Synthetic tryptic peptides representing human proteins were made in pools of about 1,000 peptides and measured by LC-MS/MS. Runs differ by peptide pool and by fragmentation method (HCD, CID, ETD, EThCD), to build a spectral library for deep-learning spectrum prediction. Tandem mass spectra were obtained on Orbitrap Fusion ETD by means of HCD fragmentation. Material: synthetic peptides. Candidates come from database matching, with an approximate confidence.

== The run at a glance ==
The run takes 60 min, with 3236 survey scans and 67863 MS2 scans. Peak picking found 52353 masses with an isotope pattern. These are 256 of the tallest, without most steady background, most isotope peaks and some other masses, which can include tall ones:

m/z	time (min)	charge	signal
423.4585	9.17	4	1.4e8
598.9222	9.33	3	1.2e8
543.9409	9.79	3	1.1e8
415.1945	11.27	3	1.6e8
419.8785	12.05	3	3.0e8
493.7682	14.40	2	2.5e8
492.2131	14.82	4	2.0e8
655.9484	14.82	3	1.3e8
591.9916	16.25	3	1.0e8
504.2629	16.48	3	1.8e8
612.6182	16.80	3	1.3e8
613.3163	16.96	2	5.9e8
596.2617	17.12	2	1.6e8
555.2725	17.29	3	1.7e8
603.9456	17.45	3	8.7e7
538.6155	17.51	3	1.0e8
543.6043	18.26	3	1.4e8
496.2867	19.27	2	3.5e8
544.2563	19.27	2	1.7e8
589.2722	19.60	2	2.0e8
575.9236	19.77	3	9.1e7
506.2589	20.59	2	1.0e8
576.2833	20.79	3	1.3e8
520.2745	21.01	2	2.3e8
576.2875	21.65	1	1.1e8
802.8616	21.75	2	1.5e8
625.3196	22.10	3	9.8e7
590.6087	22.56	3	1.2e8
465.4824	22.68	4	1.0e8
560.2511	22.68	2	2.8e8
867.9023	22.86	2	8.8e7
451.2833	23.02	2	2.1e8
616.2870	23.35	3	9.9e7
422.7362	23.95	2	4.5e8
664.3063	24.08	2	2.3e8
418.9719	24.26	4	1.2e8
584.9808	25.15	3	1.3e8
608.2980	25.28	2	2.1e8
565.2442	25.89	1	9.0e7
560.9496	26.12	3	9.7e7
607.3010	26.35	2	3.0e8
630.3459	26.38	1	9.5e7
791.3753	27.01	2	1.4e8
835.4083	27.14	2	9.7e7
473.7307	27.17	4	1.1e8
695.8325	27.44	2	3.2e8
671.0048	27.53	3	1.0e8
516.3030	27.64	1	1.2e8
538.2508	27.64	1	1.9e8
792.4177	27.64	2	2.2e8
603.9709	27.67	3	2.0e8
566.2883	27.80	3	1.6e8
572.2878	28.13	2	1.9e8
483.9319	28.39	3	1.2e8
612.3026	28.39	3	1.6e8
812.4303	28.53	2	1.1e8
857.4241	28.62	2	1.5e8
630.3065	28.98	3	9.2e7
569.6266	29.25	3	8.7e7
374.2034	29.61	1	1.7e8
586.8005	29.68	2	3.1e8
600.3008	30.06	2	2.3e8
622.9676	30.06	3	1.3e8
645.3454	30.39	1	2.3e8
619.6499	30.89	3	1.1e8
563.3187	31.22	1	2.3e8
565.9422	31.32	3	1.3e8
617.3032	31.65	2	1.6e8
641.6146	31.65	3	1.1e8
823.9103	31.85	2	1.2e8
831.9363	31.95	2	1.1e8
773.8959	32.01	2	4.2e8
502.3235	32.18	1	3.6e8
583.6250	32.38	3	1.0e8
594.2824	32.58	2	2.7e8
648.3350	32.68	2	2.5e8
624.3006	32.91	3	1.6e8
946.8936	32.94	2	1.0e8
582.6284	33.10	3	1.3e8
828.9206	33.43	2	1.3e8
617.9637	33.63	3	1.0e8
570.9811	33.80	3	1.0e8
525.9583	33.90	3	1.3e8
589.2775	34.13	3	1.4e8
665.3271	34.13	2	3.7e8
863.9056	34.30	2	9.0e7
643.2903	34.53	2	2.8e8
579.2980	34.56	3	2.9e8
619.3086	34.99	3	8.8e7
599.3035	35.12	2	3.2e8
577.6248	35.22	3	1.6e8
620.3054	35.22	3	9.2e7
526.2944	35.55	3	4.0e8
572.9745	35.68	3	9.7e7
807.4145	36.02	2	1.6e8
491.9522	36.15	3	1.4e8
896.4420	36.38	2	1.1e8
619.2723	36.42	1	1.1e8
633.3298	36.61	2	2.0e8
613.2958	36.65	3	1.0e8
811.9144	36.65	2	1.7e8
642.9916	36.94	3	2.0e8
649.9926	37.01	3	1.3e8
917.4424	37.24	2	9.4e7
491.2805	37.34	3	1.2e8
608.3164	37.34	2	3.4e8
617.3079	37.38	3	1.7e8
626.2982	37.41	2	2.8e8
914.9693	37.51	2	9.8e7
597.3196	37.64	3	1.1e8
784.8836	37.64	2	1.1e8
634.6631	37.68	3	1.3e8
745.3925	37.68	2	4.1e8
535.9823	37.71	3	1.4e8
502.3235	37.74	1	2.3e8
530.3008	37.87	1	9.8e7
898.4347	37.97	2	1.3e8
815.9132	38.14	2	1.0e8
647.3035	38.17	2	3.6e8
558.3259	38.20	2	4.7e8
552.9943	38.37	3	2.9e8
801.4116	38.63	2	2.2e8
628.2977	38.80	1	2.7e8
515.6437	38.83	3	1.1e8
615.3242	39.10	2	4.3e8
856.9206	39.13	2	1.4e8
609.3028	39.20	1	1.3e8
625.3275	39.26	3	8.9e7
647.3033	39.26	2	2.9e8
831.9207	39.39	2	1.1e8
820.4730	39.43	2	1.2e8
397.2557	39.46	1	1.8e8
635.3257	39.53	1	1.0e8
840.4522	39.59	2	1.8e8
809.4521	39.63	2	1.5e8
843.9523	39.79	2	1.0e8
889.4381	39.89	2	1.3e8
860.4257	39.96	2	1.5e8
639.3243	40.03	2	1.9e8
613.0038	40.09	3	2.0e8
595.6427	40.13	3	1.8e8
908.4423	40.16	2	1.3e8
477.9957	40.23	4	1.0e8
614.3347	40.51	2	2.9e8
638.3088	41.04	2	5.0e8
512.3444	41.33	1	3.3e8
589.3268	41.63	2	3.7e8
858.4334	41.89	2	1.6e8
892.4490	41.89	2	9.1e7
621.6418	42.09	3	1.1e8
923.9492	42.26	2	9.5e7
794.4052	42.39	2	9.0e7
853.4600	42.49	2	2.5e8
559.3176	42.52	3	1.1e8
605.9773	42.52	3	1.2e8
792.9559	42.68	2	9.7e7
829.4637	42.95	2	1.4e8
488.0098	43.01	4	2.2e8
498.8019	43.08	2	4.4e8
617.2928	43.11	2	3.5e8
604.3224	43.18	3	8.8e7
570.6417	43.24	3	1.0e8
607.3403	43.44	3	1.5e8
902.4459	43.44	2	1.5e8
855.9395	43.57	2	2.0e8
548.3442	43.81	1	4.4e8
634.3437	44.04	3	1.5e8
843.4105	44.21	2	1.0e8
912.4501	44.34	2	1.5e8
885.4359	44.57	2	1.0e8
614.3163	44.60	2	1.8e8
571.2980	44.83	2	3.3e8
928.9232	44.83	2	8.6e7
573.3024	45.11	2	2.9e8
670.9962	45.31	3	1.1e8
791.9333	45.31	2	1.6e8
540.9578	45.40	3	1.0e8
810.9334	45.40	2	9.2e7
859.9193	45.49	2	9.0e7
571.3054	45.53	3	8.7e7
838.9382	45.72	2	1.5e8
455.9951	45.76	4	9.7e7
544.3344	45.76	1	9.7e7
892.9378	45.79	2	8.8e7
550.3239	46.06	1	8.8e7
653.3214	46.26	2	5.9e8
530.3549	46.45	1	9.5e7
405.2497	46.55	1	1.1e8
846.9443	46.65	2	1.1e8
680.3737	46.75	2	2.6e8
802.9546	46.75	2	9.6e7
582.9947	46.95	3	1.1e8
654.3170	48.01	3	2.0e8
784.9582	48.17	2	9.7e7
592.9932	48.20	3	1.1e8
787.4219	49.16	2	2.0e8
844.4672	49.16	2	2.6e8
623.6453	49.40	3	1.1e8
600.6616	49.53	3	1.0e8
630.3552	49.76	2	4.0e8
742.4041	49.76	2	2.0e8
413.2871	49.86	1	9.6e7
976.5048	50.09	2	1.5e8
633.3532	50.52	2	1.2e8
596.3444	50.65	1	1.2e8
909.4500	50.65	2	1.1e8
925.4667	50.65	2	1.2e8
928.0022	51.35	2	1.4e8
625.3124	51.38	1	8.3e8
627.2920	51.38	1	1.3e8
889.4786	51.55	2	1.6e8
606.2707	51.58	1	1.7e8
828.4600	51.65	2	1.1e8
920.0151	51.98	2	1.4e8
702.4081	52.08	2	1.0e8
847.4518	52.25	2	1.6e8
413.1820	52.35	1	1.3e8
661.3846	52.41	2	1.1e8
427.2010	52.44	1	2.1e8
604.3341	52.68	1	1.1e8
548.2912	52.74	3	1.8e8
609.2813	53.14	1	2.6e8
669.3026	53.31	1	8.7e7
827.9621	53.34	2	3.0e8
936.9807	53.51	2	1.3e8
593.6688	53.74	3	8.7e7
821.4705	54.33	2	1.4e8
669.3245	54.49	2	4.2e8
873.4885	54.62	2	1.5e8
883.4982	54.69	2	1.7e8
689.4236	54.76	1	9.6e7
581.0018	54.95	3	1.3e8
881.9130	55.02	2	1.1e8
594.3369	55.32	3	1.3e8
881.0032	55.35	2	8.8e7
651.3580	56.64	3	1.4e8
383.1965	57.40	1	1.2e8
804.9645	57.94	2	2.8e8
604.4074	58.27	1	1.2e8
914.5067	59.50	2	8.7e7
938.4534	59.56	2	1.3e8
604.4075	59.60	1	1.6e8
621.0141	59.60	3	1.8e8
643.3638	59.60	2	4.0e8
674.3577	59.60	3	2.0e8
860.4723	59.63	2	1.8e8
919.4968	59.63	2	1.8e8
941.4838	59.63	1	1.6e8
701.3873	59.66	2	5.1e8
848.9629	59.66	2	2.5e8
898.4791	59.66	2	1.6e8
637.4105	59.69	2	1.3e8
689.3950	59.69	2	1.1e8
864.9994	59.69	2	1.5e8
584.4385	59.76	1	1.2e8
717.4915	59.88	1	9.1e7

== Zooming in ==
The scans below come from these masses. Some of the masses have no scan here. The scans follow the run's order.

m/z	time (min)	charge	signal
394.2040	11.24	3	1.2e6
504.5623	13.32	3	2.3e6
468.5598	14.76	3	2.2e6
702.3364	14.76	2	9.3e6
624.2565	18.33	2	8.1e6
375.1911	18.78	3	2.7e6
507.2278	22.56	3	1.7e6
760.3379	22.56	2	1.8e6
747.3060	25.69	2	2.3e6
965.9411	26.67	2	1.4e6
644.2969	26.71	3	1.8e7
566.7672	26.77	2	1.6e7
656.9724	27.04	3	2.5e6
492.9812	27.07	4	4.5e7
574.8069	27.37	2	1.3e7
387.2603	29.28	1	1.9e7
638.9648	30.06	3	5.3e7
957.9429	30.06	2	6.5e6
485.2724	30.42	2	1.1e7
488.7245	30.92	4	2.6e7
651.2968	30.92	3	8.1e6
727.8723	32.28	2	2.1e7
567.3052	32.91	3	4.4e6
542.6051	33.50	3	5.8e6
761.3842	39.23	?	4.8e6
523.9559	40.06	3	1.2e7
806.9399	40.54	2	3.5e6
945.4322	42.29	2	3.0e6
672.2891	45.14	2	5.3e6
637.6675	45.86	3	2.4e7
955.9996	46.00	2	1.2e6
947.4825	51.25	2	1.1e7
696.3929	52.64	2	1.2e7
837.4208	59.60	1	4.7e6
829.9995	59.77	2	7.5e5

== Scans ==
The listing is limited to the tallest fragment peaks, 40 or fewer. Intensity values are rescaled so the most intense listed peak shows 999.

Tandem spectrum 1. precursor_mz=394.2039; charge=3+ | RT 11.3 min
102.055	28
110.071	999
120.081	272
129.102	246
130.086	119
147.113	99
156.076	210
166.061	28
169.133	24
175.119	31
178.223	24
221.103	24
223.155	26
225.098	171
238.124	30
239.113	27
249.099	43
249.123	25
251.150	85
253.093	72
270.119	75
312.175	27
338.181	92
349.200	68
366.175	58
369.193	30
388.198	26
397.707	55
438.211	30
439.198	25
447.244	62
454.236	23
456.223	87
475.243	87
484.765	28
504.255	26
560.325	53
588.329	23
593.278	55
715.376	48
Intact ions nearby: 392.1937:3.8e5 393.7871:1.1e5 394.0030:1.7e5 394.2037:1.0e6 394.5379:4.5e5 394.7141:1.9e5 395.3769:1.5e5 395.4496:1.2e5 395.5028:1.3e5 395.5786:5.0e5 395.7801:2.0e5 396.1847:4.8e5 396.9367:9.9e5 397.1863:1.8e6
Suggested sequence: HSLHLHSVNH
ID confidence: firm
Labelled peaks:
  110.071 H immonium
  156.076 y1
  223.155 internal LH-CO
  225.098 b2
  238.124 b4++
  251.150 internal LH
  253.093 y2-NH3
  270.119 y2
  338.181 b3
  369.193 y3
  388.198 precursor-H2O+++
  397.707 b7-H2O++
  438.211 y4-H2O
  439.198 y4-NH3
  447.244 b8-H2O++
  456.223 y4
  475.243 b4
  504.255 b9-H2O++
  560.325 a5
  588.329 b5
  593.278 y5

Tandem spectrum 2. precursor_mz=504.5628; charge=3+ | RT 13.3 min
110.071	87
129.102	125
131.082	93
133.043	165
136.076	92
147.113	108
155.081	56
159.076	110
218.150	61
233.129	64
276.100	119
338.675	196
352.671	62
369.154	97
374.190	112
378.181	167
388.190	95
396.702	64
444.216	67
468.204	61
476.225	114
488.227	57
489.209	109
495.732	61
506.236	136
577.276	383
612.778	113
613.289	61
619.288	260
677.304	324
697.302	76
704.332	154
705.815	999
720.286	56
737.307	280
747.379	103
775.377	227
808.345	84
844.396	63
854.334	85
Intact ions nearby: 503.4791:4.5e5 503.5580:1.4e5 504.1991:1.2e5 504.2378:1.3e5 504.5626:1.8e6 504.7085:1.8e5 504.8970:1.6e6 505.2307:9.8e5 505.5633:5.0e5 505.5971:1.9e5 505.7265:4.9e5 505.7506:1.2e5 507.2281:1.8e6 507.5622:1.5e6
Suggested sequence: TGERPYAC[Carbamidomethyl]AQC[Carbamidomethyl]AK
ID confidence: firm
Labelled peaks:
  129.102 y1-H2O
  131.082 a2
  133.043 C(cam) immonium
  136.076 Y immonium
  147.113 y1
  159.076 b2
  218.150 y2
  352.671 b6++
  369.154 y6++
  378.181 y3
  388.190 b7++
  444.216 b4
  468.204 b8++
  488.227 y4-H2O
  489.209 y4-NH3
  506.236 y4
  577.276 y5
  612.778 y10++
  613.289 y10++ isotope
  677.304 y11++
  697.302 y12-NH3++
  704.332 b6
  705.815 y12++
  720.286 y6-NH3
  737.307 y6
  747.379 a7
  775.377 b7
  808.345 y7

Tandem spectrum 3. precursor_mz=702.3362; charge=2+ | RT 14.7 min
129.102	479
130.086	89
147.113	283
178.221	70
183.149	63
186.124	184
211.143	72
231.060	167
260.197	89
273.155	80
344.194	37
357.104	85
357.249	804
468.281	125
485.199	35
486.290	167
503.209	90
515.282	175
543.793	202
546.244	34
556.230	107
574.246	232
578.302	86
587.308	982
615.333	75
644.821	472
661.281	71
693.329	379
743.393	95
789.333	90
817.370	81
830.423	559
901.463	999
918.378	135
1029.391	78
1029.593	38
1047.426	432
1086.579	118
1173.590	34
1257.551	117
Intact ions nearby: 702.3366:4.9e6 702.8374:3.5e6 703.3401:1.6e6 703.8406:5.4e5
Suggested sequence: DDSGKASQEEPLK
ID confidence: firm
Labelled peaks:
  129.102 y1-H2O
  130.086 y1-NH3
  147.113 y1
  183.149 internal PL-CO
  186.124 internal GK
  211.143 internal PL
  231.060 b2
  260.197 y2
  273.155 internal SGK
  344.194 internal SGKA
  357.104 b4-H2O
  357.249 y3
  468.281 y4-H2O
  485.199 b5-H2O
  486.290 y4
  503.209 b5
  515.282 y9++
  543.793 y10++
  546.244 a6
  556.230 b6-H2O
  574.246 b6
  578.302 y11-H2O++
  587.308 y11++
  615.333 y5
  644.821 y12++
  661.281 b7
  693.329 precursor-H2O++
  743.393 y6
  789.333 b8
  830.423 y7
  901.463 y8
  918.378 b9
  1047.426 b10
  1086.579 y10
  1257.551 b12

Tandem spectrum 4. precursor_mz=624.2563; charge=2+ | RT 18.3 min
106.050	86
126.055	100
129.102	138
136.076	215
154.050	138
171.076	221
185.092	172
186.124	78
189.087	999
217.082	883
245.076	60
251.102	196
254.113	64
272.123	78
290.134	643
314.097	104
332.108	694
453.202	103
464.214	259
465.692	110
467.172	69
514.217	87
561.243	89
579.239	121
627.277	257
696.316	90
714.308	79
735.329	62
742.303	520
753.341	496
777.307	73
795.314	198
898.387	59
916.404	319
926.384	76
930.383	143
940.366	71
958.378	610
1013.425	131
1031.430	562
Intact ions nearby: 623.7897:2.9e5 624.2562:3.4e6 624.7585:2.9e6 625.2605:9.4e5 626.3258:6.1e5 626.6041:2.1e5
Suggested sequence: SEDYGKDYPSS
ID confidence: firm
Labelled peaks:
  106.050 y1
  136.076 Y immonium
  185.092 internal PS
  186.124 internal GK
  189.087 a2
  217.082 b2
  245.076 internal ED
  272.123 y3-H2O
  290.134 y3
  314.097 b3-H2O
  332.108 b3
  453.202 y4
  464.214 internal DYGK
  696.316 y6
  735.329 y7-H2O
  753.341 y7
  777.307 b7-H2O
  795.314 b7
  898.387 y8-H2O
  916.404 y8
  930.383 a8
  940.366 b8-H2O
  958.378 b8
  1013.425 y9-H2O
  1031.430 y9

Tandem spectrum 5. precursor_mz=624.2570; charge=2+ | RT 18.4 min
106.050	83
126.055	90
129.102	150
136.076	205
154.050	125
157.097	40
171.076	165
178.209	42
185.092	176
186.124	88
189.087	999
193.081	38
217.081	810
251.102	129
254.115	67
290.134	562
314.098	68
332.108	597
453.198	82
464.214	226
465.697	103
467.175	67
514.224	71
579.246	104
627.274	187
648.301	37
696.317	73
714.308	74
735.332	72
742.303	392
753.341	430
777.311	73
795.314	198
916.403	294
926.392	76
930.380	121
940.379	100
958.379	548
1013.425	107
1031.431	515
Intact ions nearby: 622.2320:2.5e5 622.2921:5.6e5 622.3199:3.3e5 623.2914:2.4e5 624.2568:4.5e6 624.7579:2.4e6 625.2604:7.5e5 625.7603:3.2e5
Same precursor as scan 4 and at about the same time. The peaks in common include that scan's b8, y1, y3, y4, y6, y7, y8 and y9.
Suggested sequence: SEDYGKDYPSS
ID confidence: firm
Labelled peaks:
  106.050 y1
  136.076 Y immonium
  157.097 internal PS-CO
  185.092 internal PS
  186.124 internal GK
  189.087 a2
  193.081 y2
  217.081 b2
  290.134 y3
  314.098 b3-H2O
  332.108 b3
  453.198 y4
  464.214 internal DYGK
  696.317 y6
  735.332 y7-H2O
  753.341 y7
  795.314 b7
  916.403 y8
  930.380 a8
  958.379 b8
  1013.425 y9-H2O
  1031.431 y9

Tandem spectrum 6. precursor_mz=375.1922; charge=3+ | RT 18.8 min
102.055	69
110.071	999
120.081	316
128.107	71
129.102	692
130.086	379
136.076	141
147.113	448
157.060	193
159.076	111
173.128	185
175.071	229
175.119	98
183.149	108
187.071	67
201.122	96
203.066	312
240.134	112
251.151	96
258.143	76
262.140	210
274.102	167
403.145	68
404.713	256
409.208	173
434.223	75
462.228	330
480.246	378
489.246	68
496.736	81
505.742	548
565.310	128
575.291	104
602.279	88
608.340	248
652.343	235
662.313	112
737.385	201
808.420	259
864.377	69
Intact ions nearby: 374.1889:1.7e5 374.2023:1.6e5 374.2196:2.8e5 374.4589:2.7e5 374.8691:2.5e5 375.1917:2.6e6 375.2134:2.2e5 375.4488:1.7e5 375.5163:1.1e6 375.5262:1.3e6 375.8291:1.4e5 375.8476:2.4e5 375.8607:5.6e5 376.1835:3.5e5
Suggested sequence: SIDAEKAFDK
ID confidence: firm
Labelled peaks:
  102.055 E immonium
  120.081 F immonium
  129.102 y1-H2O
  130.086 y1-NH3
  147.113 y1
  159.076 internal DA-CO
  173.128 a2
  187.071 internal DA
  201.122 b2
  240.134 internal EK-H2O
  258.143 internal EK
  262.140 y2
  404.713 y7++
  409.208 y3
  462.228 y8++
  480.246 y4
  608.340 y5
  737.385 y6
  808.420 y7

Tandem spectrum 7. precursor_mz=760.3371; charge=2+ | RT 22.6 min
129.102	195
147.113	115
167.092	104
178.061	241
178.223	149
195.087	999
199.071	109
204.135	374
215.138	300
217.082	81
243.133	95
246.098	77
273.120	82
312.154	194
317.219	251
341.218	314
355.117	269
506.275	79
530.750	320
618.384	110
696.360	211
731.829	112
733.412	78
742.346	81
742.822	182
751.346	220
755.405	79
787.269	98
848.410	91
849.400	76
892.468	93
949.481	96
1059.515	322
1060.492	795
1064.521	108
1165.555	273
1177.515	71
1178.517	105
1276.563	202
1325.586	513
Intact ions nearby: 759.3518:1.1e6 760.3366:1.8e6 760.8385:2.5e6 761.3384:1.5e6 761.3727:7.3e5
Suggested sequence: GHC[Carbamidomethyl]TDTDDTSLLGK
ID confidence: firm
Labelled peaks:
  129.102 y1-H2O
  147.113 y1
  167.092 a2
  195.087 b2
  199.071 internal TD-H2O
  204.135 y2
  217.082 internal TD
  317.219 y3
  355.117 b3
  618.384 y6
  731.829 y13++
  733.412 y7
  751.346 precursor-H2O++
  787.269 b7
  949.481 y9
  1064.521 y10
  1165.555 y11
  1325.586 y12

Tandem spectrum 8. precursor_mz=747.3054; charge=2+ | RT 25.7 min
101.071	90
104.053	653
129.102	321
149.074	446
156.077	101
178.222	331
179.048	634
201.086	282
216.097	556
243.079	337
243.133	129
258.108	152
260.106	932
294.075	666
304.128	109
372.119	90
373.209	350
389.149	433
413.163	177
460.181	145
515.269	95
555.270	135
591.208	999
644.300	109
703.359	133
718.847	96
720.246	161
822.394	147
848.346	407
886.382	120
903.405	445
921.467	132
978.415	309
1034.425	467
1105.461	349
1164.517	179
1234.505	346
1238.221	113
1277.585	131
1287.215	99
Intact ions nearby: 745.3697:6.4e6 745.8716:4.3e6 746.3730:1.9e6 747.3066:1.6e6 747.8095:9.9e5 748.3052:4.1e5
Suggested sequence: MQEAWKEPAEDC[Carbamidomethyl]
ID confidence: firm
Labelled peaks:
  101.071 Q immonium
  104.053 M immonium
  179.048 y1
  201.086 internal EA
  243.079 b2-NH3
  258.108 internal QE
  260.106 b2
  294.075 y2
  372.119 b3-NH3
  389.149 b3
  413.163 internal PAED
  460.181 b4
  515.269 internal EAWK
  591.208 y5
  720.246 y6
  848.346 y7
  886.382 b7-NH3
  903.405 b7
  1034.425 y8
  1105.461 y9
  1234.505 y10

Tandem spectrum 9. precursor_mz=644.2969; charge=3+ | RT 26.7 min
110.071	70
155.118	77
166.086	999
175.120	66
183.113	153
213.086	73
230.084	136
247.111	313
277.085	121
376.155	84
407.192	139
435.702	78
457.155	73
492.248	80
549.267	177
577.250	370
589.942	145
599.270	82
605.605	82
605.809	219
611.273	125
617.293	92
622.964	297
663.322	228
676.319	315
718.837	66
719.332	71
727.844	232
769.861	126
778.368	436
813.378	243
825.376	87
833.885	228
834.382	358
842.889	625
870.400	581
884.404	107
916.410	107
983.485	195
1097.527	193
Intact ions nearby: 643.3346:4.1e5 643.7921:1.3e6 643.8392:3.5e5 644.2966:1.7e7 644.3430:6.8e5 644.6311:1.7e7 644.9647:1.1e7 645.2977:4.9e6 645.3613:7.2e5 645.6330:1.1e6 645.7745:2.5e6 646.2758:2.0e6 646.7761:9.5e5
Suggested sequence: VM[Oxidation]ETEDLNLGHVC[Carbamidomethyl]QNR
ID confidence: firm
Labelled peaks:
  110.071 H immonium
  175.120 y1
  183.113 b2-CH4SO
  247.111 b2
  277.085 internal M[Oxidation]E
  376.155 b3
  407.192 y6++
  435.702 y7++
  492.248 y8++
  549.267 y9++
  577.250 y4
  605.809 y10++
  611.273 y15+++
  622.964 precursor-CH4SO+++
  663.322 y11++
  676.319 y5
  718.837 y12-H2O++
  719.332 y12-NH3++
  727.844 y12++
  769.861 y13-NH3++
  778.368 y13++
  813.378 y6
  833.885 y14-H2O++
  834.382 y14-H2O++ isotope
  842.889 y14++
  870.400 y7
  884.404 y15-CH4SO++
  916.410 y15++
  983.485 y8
  1097.527 y9

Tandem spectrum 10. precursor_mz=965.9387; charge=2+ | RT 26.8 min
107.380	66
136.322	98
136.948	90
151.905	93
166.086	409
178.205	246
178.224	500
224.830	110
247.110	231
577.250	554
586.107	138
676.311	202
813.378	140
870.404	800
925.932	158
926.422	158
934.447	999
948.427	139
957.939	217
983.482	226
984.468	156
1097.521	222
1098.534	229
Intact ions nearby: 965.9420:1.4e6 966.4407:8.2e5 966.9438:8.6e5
Same neutral mass as scan 9, at another charge and at about the same time. Shared peaks include that scan's b2, y4, y5, y6, y7, y8 and y9.
Suggested sequence: VM[Oxidation]ETEDLNLGHVC[Carbamidomethyl]QNR
ID confidence: good
Labelled peaks:
  247.110 b2
  577.250 y4
  676.311 y5
  813.378 y6
  870.404 y7
  983.482 y8
  984.468 y8 isotope
  1097.521 y9
  1098.534 y9 isotope

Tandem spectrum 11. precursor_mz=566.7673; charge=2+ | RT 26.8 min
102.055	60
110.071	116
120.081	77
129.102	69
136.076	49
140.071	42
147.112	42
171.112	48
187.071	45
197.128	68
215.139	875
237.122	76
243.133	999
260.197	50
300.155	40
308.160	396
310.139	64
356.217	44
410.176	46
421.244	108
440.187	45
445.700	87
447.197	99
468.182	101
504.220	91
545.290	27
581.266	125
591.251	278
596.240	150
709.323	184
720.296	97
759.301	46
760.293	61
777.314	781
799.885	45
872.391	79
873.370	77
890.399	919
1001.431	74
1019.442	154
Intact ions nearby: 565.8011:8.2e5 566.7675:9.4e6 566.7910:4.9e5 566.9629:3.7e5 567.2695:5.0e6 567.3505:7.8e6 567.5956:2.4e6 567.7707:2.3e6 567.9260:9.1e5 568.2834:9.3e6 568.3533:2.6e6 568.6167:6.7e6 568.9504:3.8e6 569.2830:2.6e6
Suggested sequence: LELGESGHQY
ID confidence: firm
Labelled peaks:
  102.055 E immonium
  110.071 H immonium
  136.076 Y immonium
  171.112 internal LG
  187.071 internal GE
  215.139 a2
  243.133 b2
  300.155 internal ELG
  310.139 y2
  356.217 b3
  410.176 internal SGHQ
  445.700 y8++
  447.197 y3
  504.220 y4
  591.251 y5
  720.296 y6
  759.301 y7-H2O
  760.293 y7-NH3
  777.314 y7
  872.391 y8-H2O
  873.370 y8-NH3
  890.399 y8
  1001.431 y9-H2O
  1019.442 y9

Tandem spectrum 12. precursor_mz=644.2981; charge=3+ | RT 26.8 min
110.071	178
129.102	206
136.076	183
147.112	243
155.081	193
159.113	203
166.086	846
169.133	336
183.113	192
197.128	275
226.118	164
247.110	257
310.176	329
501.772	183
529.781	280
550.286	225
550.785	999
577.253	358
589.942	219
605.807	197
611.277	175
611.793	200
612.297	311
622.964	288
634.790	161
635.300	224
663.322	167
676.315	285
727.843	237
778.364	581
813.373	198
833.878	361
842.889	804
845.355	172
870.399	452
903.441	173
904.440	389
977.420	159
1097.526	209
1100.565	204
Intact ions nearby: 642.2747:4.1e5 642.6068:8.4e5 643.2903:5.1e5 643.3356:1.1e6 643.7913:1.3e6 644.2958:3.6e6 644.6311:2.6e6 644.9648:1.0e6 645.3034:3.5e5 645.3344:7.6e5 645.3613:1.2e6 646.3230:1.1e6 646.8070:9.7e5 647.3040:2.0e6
The same precursor as scan 9 and at about the same time. Recurring here: that scan's y7, y9, y10++, y11++, y12++, y13++, y14++ and y15+++.
Suggested sequence: VM[Oxidation]ETEDLNLGHVC[Carbamidomethyl]QNR
ID confidence: firm
Labelled peaks:
  110.071 H immonium
  183.113 b2-CH4SO
  247.110 b2
  577.253 y4
  605.807 y10++
  611.277 y15+++
  622.964 precursor-CH4SO+++
  663.322 y11++
  676.315 y5
  727.843 y12++
  778.364 y13++
  813.373 y6
  833.878 y14-H2O++
  842.889 y14++
  870.399 y7
  1097.526 y9

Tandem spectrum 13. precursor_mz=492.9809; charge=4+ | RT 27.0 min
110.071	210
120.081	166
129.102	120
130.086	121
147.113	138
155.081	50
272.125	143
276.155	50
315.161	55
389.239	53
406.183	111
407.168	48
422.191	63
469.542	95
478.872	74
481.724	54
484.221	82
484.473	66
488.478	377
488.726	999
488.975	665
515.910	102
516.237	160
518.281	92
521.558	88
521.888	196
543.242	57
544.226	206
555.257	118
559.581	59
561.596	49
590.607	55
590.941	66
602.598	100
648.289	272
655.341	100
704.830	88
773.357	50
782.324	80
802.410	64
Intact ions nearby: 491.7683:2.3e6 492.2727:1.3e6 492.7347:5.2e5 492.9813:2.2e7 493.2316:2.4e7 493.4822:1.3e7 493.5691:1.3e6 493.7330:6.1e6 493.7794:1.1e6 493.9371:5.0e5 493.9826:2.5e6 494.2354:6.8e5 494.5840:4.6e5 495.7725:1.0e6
Suggested sequence: QASHHIGEFC[Carbamidomethyl]FHEIEK
ID confidence: firm
Labelled peaks:
  110.071 H immonium
  120.081 F immonium
  129.102 y1-H2O
  130.086 y1-NH3
  147.113 y1
  272.125 b5-H2O++
  276.155 y2
  389.239 y3
  406.183 b4-H2O
  407.168 b4-NH3
  422.191 b8-NH3++
  481.724 y7++
  488.478 precursor-H2O++++
  488.726 precursor-NH3++++
  488.975 precursor-NH3++++ isotope
  515.910 y12+++
  516.237 y12+++ isotope
  518.281 y4
  543.242 b5-H2O
  544.226 b5-NH3
  555.257 y8++
  561.596 y13+++
  590.607 y14+++
  590.941 y14+++ isotope
  648.289 y10++
  655.341 y5
  704.830 y11++
  773.357 y12++
  782.324 b13-NH3++
  802.410 y6

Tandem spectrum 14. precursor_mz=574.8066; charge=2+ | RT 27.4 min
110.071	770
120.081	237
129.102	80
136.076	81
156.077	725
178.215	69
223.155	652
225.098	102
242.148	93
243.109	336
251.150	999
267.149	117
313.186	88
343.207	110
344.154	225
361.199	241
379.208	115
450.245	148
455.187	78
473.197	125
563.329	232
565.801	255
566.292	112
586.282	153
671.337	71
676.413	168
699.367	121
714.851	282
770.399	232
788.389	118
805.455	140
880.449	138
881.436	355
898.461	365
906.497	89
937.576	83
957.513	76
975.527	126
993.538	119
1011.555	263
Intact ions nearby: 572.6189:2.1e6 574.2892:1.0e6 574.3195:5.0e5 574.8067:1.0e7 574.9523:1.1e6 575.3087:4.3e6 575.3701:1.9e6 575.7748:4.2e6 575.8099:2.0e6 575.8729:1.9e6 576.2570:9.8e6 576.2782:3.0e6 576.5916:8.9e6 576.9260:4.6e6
Suggested sequence: HLQALLETSH
ID confidence: firm
Labelled peaks:
  110.071 H immonium
  156.077 y1
  223.155 a2
  225.098 y2-H2O
  242.148 internal LQ
  243.109 y2
  251.150 b2
  313.186 internal LQA
  344.154 y3
  361.199 b3-H2O
  379.208 b3
  450.245 b4
  455.187 y4-H2O
  473.197 y4
  563.329 b5
  565.801 precursor-H2O++
  566.292 precursor-NH3++
  586.282 y5
  676.413 b6
  699.367 y6
  770.399 y7
  805.455 b7
  880.449 y8-H2O
  881.436 y8-NH3
  898.461 y8
  906.497 b8
  975.527 b9-H2O
  993.538 b9

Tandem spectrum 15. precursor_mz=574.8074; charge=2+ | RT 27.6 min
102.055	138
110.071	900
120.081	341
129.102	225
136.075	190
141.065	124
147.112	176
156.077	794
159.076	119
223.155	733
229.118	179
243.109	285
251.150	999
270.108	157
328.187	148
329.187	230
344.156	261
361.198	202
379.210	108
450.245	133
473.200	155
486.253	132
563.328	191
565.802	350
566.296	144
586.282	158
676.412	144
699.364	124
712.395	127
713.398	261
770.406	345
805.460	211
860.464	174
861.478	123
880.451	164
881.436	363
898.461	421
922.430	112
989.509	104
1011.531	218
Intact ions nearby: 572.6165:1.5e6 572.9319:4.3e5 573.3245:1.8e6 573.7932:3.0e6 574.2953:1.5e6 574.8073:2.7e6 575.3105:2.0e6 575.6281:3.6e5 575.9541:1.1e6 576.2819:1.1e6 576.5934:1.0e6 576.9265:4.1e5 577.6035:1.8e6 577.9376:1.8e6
Same precursor as scan 14 and at about the same time. Recurring here: scan 14's y1, y2, y3, y4, y5, y6, y7 and y8.
Suggested sequence: HLQALLETSH
ID confidence: firm
Labelled peaks:
  102.055 E immonium
  110.071 H immonium
  156.077 y1
  223.155 a2
  243.109 y2
  251.150 b2
  344.156 y3
  361.198 b3-H2O
  379.210 b3
  450.245 b4
  473.200 y4
  563.328 b5
  565.802 precursor-H2O++
  566.296 precursor-NH3++
  586.282 y5
  676.412 b6
  699.364 y6
  770.406 y7
  805.460 b7
  880.451 y8-H2O
  881.436 y8-NH3
  898.461 y8
  1011.531 y9

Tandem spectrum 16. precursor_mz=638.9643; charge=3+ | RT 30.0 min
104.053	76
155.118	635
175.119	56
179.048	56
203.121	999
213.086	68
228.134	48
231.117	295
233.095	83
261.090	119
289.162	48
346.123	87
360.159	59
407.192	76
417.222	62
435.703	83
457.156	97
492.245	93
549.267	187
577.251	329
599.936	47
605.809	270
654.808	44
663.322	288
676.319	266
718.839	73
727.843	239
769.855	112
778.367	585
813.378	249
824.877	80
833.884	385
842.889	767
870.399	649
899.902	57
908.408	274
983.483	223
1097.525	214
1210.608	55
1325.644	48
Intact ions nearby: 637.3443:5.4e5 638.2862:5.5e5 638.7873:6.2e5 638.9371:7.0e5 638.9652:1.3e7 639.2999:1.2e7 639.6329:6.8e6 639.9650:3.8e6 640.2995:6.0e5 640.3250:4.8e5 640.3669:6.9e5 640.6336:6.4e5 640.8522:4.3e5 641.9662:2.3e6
Relative to scan 10, this peptide measures about 15.99 Da lighter. Recurring here: that scan's y4, y5, y6, y7, y8 and y9. Shifted by that mass: scan 10's b2 to 231.117.
Suggested sequence: VMETEDLNLGHVC[Carbamidomethyl]QNR
ID confidence: firm
Labelled peaks:
  104.053 M immonium
  175.119 y1
  203.121 a2
  228.134 internal LN
  231.117 b2
  233.095 internal ME-CO
  261.090 internal ME
  289.162 y2
  346.123 internal TED
  360.159 b3
  407.192 y6++
  417.222 y3
  435.703 y7++
  492.245 y8++
  549.267 y9++
  577.251 y4
  605.809 y10++
  654.808 y11-NH3++
  663.322 y11++
  676.319 y5
  718.839 y12-H2O++
  727.843 y12++
  769.855 y13-NH3++
  778.367 y13++
  813.378 y6
  833.884 y14-H2O++
  842.889 y14++
  870.399 y7
  899.902 y15-NH3++
  908.408 y15++
  983.483 y8
  1097.525 y9
  1210.608 y10
  1325.644 y11

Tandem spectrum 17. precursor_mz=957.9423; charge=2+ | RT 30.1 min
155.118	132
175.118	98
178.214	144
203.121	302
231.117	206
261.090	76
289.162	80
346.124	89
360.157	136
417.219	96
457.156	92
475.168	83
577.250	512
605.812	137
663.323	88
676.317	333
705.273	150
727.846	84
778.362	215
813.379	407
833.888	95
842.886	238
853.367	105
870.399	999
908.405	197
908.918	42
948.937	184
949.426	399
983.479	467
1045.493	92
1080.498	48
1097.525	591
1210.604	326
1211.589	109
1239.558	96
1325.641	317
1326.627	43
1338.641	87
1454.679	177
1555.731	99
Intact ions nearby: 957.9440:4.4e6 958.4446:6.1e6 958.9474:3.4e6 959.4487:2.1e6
The same neutral mass as scan 16, at another charge and at about the same time. The peaks in common include that scan's y10, y10++, y11, y11++, y12++, y13++, y14++ and y15++.
Suggested sequence: VMETEDLNLGHVC[Carbamidomethyl]QNR
ID confidence: firm
Labelled peaks:
  175.118 y1
  203.121 a2
  231.117 b2
  261.090 internal ME
  289.162 y2
  346.124 internal TED
  360.157 b3
  417.219 y3
  475.168 internal ETED
  577.250 y4
  605.812 y10++
  663.323 y11++
  676.317 y5
  705.273 b6
  727.846 y12++
  778.362 y13++
  813.379 y6
  833.888 y14-H2O++
  842.886 y14++
  853.367 y7-NH3
  870.399 y7
  908.405 y15++
  908.918 y15++ isotope
  948.937 precursor-H2O++
  949.426 precursor-NH3++
  983.479 y8
  1045.493 b9
  1080.498 y9-NH3
  1097.525 y9
  1210.604 y10
  1211.589 y10 isotope
  1239.558 b11
  1325.641 y11
  1326.627 y11 isotope
  1338.641 b12
  1454.679 y12
  1555.731 y13

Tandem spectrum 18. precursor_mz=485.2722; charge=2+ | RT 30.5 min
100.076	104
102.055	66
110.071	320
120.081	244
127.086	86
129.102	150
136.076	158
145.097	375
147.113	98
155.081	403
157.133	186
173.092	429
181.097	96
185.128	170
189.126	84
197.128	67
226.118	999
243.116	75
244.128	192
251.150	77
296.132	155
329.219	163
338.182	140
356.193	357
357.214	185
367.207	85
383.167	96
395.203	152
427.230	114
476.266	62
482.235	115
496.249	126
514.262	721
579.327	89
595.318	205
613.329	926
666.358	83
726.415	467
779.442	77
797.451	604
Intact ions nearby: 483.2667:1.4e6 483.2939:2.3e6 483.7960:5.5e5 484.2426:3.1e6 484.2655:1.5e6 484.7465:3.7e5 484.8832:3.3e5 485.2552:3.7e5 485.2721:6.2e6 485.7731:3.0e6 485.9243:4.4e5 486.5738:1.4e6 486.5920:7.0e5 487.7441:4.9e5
Suggested sequence: ATALVSAHSL
ID confidence: firm
Labelled peaks:
  110.071 H immonium
  145.097 a2
  155.081 b2-H2O
  157.133 internal AL-CO
  173.092 b2
  185.128 internal AL
  226.118 b3-H2O
  244.128 b3
  296.132 internal SAH
  329.219 a4
  338.182 y3-H2O
  356.193 y3
  357.214 b4
  367.207 b8-H2O++
  383.167 internal SAHS
  395.203 internal VSAH
  427.230 y4
  476.266 precursor-H2O++
  496.249 y5-H2O
  514.262 y5
  595.318 y6-H2O
  613.329 y6
  726.415 y7
  779.442 y8-H2O
  797.451 y8

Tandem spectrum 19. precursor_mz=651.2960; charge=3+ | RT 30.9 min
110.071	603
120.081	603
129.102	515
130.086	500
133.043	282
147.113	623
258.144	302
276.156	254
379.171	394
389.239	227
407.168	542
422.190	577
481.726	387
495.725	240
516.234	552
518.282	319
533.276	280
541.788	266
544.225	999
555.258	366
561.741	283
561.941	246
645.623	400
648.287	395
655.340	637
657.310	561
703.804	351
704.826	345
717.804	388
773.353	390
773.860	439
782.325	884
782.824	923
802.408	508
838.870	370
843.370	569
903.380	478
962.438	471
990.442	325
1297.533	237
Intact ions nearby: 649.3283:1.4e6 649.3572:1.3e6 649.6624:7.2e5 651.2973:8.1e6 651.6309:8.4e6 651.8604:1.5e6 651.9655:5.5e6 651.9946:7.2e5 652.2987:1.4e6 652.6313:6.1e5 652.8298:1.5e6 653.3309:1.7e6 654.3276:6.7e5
Compared with scan 13, the neutral mass is about 17.03 Da lighter. Shared peaks include that scan's y4, y5, y6, y7++, y8++, y10++, y11++ and y12++.
Suggested sequence: [Gln->pyro-Glu]-QASHHIGEFC[Carbamidomethyl]FHEIEK
ID confidence: firm
Labelled peaks:
  110.071 H immonium
  120.081 F immonium
  129.102 y1-H2O
  130.086 y1-NH3
  133.043 C(cam) immonium
  147.113 y1
  258.144 y2-H2O
  276.156 y2
  379.171 a4
  389.239 y3
  407.168 b4
  422.190 b8++
  481.726 y7++
  495.725 b9++
  516.234 a5
  518.282 y4
  544.225 b5
  555.258 y8++
  645.623 precursor-NH3+++
  648.287 y10++
  655.340 y5
  657.310 b6
  704.826 y11++
  717.804 b12++
  773.353 y12++
  773.860 y12++ isotope
  782.325 b13++
  782.824 b13++ isotope
  802.408 y6
  838.870 b14++
  843.370 b8
  903.380 b15++
  962.438 y7
  990.442 b9
  1297.533 b11

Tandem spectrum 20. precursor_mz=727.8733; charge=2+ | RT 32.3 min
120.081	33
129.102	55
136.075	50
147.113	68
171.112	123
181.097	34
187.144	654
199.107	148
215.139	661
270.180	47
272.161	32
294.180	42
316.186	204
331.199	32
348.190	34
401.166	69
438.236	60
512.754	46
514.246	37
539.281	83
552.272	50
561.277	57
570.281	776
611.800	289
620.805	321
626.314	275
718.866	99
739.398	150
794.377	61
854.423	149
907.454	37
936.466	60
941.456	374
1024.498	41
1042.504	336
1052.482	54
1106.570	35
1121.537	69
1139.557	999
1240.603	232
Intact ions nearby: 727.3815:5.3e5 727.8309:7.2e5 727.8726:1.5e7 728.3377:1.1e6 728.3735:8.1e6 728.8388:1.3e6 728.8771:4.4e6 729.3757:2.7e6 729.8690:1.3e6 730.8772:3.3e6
Suggested sequence: TLTPTSDISTGSFK
ID confidence: firm
Labelled peaks:
  120.081 F immonium
  129.102 y1-H2O
  147.113 y1
  171.112 internal TP-CO
  181.097 internal TP-H2O
  187.144 a2
  199.107 internal TP
  215.139 b2
  294.180 y2
  316.186 b3
  401.166 internal PTSD
  438.236 y4
  512.754 y10-H2O++
  514.246 internal PTSDI
  539.281 y5
  561.277 y11-H2O++
  570.281 y11++
  611.800 y12-H2O++
  620.805 y12++
  626.314 y6
  718.866 precursor-H2O++
  739.398 y7
  854.423 y8
  941.456 y9
  1024.498 y10-H2O
  1042.504 y10
  1121.537 y11-H2O
  1139.557 y11
  1240.603 y12

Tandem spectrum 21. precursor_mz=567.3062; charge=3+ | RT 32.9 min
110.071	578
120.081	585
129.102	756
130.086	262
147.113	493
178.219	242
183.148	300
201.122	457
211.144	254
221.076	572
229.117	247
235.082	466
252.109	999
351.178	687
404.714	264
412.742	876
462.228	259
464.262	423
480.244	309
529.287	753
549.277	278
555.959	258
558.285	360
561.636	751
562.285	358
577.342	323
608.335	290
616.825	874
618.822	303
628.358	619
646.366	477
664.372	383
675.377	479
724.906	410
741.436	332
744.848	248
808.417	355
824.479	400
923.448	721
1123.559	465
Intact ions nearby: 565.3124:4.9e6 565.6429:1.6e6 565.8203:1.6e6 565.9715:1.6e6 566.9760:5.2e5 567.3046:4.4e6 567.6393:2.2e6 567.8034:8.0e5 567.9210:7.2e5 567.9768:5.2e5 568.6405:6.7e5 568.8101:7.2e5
Compared with scan 6, this peptide measures about 576.34 Da heavier. Shared peaks include scan 6's y1, y4, y5, y7, y7++ and y8++.
Suggested sequence: NHVIISIDAEKAFDK
ID confidence: firm
Labelled peaks:
  110.071 H immonium
  120.081 F immonium
  129.102 y1-H2O
  130.086 y1-NH3
  147.113 y1
  201.122 internal IS
  229.117 internal ID
  235.082 b2-NH3
  252.109 b2
  351.178 b3
  404.714 y7++
  462.228 y8++
  464.262 b4
  480.244 y4
  529.287 y14+++
  561.636 precursor-NH3+++
  562.285 y10++
  577.342 b5
  608.335 y5
  618.822 y11++
  646.366 b12++
  664.372 b6
  675.377 y12++
  724.906 y13++
  808.417 y7
  923.448 y8
  1123.559 y10

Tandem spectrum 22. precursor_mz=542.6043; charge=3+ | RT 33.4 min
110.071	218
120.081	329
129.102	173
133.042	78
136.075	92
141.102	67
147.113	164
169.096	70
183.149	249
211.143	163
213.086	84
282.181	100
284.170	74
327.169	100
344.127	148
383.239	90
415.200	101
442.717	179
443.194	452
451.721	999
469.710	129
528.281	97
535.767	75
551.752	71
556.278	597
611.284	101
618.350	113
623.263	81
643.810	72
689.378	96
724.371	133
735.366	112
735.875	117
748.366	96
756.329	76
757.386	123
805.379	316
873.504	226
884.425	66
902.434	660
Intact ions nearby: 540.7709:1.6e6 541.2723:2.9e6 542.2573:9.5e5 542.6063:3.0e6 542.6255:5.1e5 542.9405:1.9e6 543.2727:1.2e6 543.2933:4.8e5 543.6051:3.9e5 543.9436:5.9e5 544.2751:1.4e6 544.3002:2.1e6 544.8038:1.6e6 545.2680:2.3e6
Suggested sequence: PDMVIPAPGSYDVHK
ID confidence: firm
Labelled peaks:
  110.071 H immonium
  129.102 y1-H2O
  136.075 Y immonium
  141.102 internal PA-CO
  147.113 y1
  169.096 internal PA
  183.149 internal IP-CO
  211.143 internal IP
  213.086 b2
  282.181 internal IPA
  284.170 y2
  344.127 b3
  383.239 y3
  415.200 a4
  442.717 y8-H2O++
  443.194 b4
  451.721 y8++
  528.281 a5
  535.767 y10++
  556.278 b5
  724.371 b7
  748.366 y6
  805.379 y7
  884.425 y8-H2O
  902.434 y8

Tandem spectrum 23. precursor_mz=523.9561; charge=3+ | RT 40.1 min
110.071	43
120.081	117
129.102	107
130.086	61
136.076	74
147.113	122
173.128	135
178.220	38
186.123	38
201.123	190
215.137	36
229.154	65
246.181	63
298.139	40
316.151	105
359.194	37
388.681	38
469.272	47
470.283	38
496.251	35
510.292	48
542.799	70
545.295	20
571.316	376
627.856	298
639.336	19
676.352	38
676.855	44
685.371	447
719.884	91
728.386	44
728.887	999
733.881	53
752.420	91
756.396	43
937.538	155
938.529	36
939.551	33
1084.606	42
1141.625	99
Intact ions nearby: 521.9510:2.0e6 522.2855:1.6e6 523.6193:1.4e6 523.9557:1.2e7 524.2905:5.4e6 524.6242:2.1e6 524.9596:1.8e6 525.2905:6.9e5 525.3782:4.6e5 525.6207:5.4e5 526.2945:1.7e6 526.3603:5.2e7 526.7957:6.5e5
Suggested sequence: LSDIGFGKLETYVK
ID confidence: firm
Labelled peaks:
  120.081 F immonium
  129.102 y1-H2O
  130.086 y1-NH3
  136.076 Y immonium
  147.113 y1
  173.128 a2
  186.123 internal GK
  201.123 b2
  229.154 y2-NH3
  246.181 y2
  298.139 b3-H2O
  316.151 b3
  469.272 y8++
  510.292 y4
  571.316 y10++
  627.856 y11++
  639.336 y5
  676.855 y12-NH3++
  685.371 y12++
  719.884 y13-H2O++
  728.887 y13++
  752.420 y6
  937.538 y8
  938.529 y8 isotope
  1084.606 y9
  1141.625 y10

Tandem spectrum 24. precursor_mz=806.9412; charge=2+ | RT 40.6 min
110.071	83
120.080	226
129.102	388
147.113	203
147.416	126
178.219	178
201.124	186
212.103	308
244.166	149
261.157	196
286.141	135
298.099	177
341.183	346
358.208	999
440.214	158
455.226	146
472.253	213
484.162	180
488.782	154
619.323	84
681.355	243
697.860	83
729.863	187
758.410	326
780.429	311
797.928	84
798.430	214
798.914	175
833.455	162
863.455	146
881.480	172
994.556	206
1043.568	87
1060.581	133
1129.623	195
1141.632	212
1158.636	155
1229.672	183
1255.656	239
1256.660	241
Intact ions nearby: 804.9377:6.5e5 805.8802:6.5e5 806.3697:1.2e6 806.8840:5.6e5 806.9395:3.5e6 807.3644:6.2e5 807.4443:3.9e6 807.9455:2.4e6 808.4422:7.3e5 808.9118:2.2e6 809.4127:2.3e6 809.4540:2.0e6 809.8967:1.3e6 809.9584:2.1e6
Suggested sequence: PPSGTIQVTLFNPNK
ID confidence: firm
Labelled peaks:
  120.080 F immonium
  129.102 y1-H2O
  147.113 y1
  201.124 internal VT
  212.103 internal NP
  261.157 y2
  341.183 y3-NH3
  358.208 y3
  440.214 b5
  455.226 y4-NH3
  472.253 y4
  619.323 y5
  681.355 b7
  758.410 y14++
  780.429 b8
  797.928 precursor-H2O++
  798.430 precursor-NH3++
  833.455 y7
  863.455 b9-H2O
  881.480 b9
  994.556 b10
  1043.568 y9-NH3
  1060.581 y9
  1141.632 b11
  1255.656 b12
  1256.660 b12 isotope

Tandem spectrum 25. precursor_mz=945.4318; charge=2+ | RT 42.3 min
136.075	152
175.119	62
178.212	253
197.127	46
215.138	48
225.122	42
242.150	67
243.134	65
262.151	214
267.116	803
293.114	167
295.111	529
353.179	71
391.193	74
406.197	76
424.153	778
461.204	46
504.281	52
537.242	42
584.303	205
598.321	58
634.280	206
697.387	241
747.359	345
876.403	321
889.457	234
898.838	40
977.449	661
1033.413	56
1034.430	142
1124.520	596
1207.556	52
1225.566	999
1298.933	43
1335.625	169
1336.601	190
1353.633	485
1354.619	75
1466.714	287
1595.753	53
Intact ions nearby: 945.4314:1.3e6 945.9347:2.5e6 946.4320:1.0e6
Suggested sequence: MYELQTFTELNEESR
ID confidence: firm
Labelled peaks:
  136.075 Y immonium
  175.119 y1
  215.138 internal EL-CO
  225.122 internal EL-H2O
  242.150 internal LQ
  243.134 internal EL
  262.151 y2
  267.116 a2
  293.114 internal YE
  295.111 b2
  391.193 y3
  406.197 internal YEL
  424.153 b3
  537.242 b4
  634.280 y5
  747.359 y6
  876.403 y7
  977.449 y8
  1124.520 y9
  1207.556 y10-H2O
  1225.566 y10
  1335.625 y11-H2O
  1336.601 y11-NH3
  1353.633 y11
  1354.619 y11 isotope
  1466.714 y12
  1595.753 y13

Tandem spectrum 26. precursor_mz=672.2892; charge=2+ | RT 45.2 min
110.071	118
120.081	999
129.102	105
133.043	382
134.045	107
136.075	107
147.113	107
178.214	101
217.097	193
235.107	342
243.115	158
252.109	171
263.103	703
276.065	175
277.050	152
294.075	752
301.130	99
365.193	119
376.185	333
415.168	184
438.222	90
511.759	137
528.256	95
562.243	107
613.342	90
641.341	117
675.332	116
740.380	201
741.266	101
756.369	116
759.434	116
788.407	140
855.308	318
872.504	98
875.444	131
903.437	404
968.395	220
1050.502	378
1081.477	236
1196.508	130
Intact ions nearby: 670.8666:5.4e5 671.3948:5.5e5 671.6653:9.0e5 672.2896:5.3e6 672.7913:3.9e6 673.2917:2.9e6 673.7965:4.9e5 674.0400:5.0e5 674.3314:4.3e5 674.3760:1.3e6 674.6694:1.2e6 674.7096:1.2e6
Suggested sequence: FDLINHYFC[Carbamidomethyl]D
ID confidence: firm
Labelled peaks:
  110.071 H immonium
  120.081 F immonium
  133.043 C(cam) immonium
  134.045 y1
  136.075 Y immonium
  235.107 a2
  252.109 internal NH
  263.103 b2
  276.065 y2-H2O
  294.075 y2
  301.130 internal HY
  365.193 internal INH
  376.185 b3
  415.168 internal NHY
  528.256 internal INHY
  562.243 internal NHYF
  741.266 y5
  855.308 y6
  875.444 a7
  903.437 b7
  968.395 y7
  1050.502 b8
  1081.477 y8
  1196.508 y9

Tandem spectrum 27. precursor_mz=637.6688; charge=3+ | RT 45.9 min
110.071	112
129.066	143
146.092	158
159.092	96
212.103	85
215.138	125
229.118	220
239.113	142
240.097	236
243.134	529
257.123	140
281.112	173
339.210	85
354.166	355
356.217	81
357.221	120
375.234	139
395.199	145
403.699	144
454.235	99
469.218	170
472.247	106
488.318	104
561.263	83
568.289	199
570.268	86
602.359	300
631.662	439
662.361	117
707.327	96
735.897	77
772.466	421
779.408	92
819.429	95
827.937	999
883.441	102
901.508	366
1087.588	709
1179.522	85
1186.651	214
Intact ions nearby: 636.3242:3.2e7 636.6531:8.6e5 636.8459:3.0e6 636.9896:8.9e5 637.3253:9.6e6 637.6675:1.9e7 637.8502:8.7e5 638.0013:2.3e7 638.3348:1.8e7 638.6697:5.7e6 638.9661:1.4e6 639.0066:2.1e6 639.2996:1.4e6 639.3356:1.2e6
Suggested sequence: QQPSFHVWEGLNLISR
ID confidence: firm
Labelled peaks:
  110.071 H immonium
  159.092 W immonium
  239.113 b2-H2O
  240.097 b2-NH3
  257.123 b2
  357.221 y3-H2O
  375.234 y3
  403.699 b7-H2O++
  469.218 internal PSFH
  488.318 y4
  561.263 b9-H2O++
  568.289 internal PSFHV
  570.268 b9++
  602.359 y5
  631.662 precursor-H2O+++
  662.361 y11++
  707.327 b6-H2O
  735.897 y12++
  772.466 y7
  779.408 y13++
  819.429 y14-NH3++
  827.937 y14++
  901.508 y8
  1087.588 y9
  1179.522 b10-NH3
  1186.651 y10

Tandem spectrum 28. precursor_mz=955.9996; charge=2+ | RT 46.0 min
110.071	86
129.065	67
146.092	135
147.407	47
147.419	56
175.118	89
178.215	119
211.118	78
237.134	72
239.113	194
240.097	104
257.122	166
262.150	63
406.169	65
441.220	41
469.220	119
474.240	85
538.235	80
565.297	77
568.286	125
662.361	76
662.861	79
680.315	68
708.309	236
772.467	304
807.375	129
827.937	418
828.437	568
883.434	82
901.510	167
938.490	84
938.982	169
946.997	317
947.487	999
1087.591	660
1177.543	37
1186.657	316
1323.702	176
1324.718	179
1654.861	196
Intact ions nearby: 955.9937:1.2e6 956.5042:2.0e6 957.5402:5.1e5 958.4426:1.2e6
Same neutral mass as scan 27, at another charge and at about the same time. Shared peaks include that scan's b2, y7, y8, y9, y10, y11++ and y14++.
Suggested sequence: QQPSFHVWEGLNLISR
ID confidence: firm
Labelled peaks:
  110.071 H immonium
  175.118 y1
  237.134 internal HV
  239.113 b2-H2O
  240.097 b2-NH3
  257.122 b2
  262.150 y2
  469.220 internal PSFH
  568.286 internal PSFHV
  662.361 y11++
  662.861 y11++ isotope
  708.309 b6-NH3
  772.467 y7
  807.375 b7-NH3
  827.937 y14++
  828.437 y14++ isotope
  901.510 y8
  946.997 precursor-H2O++
  947.487 precursor-NH3++
  1087.591 y9
  1186.657 y10
  1323.702 y11
  1324.718 y11 isotope
  1654.861 y14

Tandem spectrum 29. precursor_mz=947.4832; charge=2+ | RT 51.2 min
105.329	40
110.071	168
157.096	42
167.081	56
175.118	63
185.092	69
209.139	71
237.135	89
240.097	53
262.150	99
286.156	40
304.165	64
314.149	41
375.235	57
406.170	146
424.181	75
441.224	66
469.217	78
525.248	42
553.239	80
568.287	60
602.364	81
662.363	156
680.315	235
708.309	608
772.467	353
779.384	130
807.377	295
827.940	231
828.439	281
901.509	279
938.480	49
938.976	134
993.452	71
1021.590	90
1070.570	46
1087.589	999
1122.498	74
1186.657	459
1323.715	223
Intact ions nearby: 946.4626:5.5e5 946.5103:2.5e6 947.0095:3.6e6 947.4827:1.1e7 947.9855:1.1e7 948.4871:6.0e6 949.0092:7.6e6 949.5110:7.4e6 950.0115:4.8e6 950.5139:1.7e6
Compared with scan 27, this peptide measures about 17.03 Da lighter. Recurring here: that scan's y3, y5, y7, y8, y9, y10, y11++ and y14++. Shifted by that mass: scan 27's b2 to 240.097.
Suggested sequence: [Gln->pyro-Glu]-QQPSFHVWEGLNLISR
ID confidence: firm
Labelled peaks:
  110.071 H immonium
  157.096 internal PS-CO
  167.081 internal PS-H2O
  175.118 y1
  185.092 internal PS
  209.139 internal HV-CO
  237.135 internal HV
  240.097 b2
  262.150 y2
  286.156 internal VW
  375.235 y3
  406.170 b4-H2O
  424.181 b4
  469.217 internal PSFH
  553.239 b5-H2O
  568.287 internal PSFHV
  602.364 y5
  662.363 y11++
  680.315 a6
  708.309 b6
  772.467 y7
  779.384 a7
  807.377 b7
  827.940 y14++
  828.439 y14++ isotope
  901.509 y8
  938.480 precursor-H2O++
  938.976 precursor-NH3++
  993.452 b8
  1070.570 y9-NH3
  1087.589 y9
  1122.498 b9
  1186.657 y10
  1323.715 y11

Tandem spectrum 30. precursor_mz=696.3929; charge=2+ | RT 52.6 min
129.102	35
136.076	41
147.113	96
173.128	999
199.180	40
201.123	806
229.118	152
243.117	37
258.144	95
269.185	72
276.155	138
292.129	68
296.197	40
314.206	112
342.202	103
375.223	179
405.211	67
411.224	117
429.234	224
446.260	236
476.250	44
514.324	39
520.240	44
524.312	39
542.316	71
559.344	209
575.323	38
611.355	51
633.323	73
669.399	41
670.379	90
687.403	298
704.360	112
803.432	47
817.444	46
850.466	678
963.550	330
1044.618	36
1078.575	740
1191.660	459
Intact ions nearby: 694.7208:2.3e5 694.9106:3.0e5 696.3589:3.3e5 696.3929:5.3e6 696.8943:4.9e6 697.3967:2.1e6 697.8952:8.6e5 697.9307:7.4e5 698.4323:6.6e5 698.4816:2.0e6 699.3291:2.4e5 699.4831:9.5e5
Suggested sequence: SLLDLYQLAVEK
ID confidence: firm
Labelled peaks:
  129.102 y1-H2O
  136.076 Y immonium
  147.113 y1
  173.128 a2
  201.123 b2
  229.118 internal LD
  258.144 y2-H2O
  276.155 y2
  292.129 internal YQ
  296.197 b3-H2O
  314.206 b3
  342.202 internal LLD
  375.223 y3
  405.211 internal LYQ
  411.224 b4-H2O
  429.234 b4
  446.260 y4
  476.250 internal YQLA
  514.324 a5
  520.240 internal DLYQ
  524.312 b5-H2O
  542.316 b5
  559.344 y5
  670.379 y6-NH3
  687.403 y6
  850.466 y7
  963.550 y8
  1078.575 y9
  1191.660 y10

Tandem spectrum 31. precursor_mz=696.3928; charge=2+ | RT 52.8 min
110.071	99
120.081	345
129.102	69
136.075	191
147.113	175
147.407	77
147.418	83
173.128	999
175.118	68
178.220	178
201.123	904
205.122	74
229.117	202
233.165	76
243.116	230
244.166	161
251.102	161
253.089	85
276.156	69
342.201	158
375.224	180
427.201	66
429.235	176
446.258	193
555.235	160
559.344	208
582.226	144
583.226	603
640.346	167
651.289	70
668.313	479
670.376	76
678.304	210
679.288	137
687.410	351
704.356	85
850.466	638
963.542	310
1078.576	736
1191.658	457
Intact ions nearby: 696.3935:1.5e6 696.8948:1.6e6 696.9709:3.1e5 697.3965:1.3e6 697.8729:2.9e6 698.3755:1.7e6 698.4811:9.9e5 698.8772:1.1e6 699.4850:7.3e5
Same precursor as scan 30 and at about the same time. The peaks in common include that scan's y3, y4, y5, y6, y7, y8, y9 and y10.
Suggested sequence: SLLDLYQLAVEK
ID confidence: firm
Labelled peaks:
  129.102 y1-H2O
  136.075 Y immonium
  147.113 y1
  173.128 a2
  201.123 b2
  229.117 internal LD
  276.156 y2
  342.201 internal LLD
  375.224 y3
  429.235 b4
  446.258 y4
  559.344 y5
  670.376 y6-NH3
  687.410 y6
  850.466 y7
  963.542 y8
  1078.576 y9
  1191.658 y10

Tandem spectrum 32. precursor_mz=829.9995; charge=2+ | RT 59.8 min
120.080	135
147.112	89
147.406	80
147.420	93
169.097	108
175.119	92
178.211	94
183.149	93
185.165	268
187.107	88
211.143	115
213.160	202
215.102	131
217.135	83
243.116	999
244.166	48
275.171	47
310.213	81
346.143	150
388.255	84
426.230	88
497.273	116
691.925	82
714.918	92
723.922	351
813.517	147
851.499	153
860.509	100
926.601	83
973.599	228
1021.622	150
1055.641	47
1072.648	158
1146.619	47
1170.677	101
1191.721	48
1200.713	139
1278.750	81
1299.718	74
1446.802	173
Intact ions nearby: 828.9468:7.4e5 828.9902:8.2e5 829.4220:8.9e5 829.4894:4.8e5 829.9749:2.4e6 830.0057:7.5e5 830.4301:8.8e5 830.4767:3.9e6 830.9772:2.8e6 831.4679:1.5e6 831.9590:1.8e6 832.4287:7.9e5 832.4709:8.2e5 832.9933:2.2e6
Suggested sequence: VLPASGLAVFLIM[Oxidation]ALK
ID confidence: good
Labelled peaks:
  120.080 F immonium
  147.112 y1
  185.165 a2
  213.160 b2
  310.213 b3
  426.230 internal PASGL
  497.273 internal PASGLA
  691.925 y14-CH4SO++
  714.918 y14-H2O++
  723.922 y14++
  851.499 y7
  1021.622 y9
  1191.721 y11
  1278.750 y12

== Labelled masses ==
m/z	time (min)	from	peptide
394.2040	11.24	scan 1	HSLHLHSVNH
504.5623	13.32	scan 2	TGERPYAC[Carbamidomethyl]AQC[Carbamidomethyl]AK
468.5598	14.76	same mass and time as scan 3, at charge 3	DDSGKASQEEPLK
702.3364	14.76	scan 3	DDSGKASQEEPLK
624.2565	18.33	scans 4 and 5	SEDYGKDYPSS
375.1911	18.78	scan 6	SIDAEKAFDK
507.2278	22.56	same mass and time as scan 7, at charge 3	GHC[Carbamidomethyl]TDTDDTSLLGK
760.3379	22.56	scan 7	GHC[Carbamidomethyl]TDTDDTSLLGK
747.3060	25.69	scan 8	MQEAWKEPAEDC[Carbamidomethyl]
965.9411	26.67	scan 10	VM[Oxidation]ETEDLNLGHVC[Carbamidomethyl]QNR
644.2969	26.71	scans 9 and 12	VM[Oxidation]ETEDLNLGHVC[Carbamidomethyl]QNR
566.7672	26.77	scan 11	LELGESGHQY
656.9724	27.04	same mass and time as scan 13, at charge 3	QASHHIGEFC[Carbamidomethyl]FHEIEK
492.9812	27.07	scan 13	QASHHIGEFC[Carbamidomethyl]FHEIEK
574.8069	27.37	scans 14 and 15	HLQALLETSH
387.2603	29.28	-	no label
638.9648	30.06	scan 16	VMETEDLNLGHVC[Carbamidomethyl]QNR
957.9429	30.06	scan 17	VMETEDLNLGHVC[Carbamidomethyl]QNR
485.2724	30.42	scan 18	ATALVSAHSL
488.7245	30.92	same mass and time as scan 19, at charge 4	[Gln->pyro-Glu]-QASHHIGEFC[Carbamidomethyl]FHEIEK
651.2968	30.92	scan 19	[Gln->pyro-Glu]-QASHHIGEFC[Carbamidomethyl]FHEIEK
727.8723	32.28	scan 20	TLTPTSDISTGSFK
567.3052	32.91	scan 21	NHVIISIDAEKAFDK
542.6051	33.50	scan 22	PDMVIPAPGSYDVHK
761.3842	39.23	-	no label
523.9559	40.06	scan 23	LSDIGFGKLETYVK
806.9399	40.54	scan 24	PPSGTIQVTLFNPNK
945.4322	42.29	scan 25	MYELQTFTELNEESR
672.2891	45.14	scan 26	FDLINHYFC[Carbamidomethyl]D
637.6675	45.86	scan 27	QQPSFHVWEGLNLISR
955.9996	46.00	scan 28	QQPSFHVWEGLNLISR
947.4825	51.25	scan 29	[Gln->pyro-Glu]-QQPSFHVWEGLNLISR
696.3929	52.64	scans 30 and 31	SLLDLYQLAVEK
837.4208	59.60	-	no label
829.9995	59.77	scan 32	VLPASGLAVFLIM[Oxidation]ALK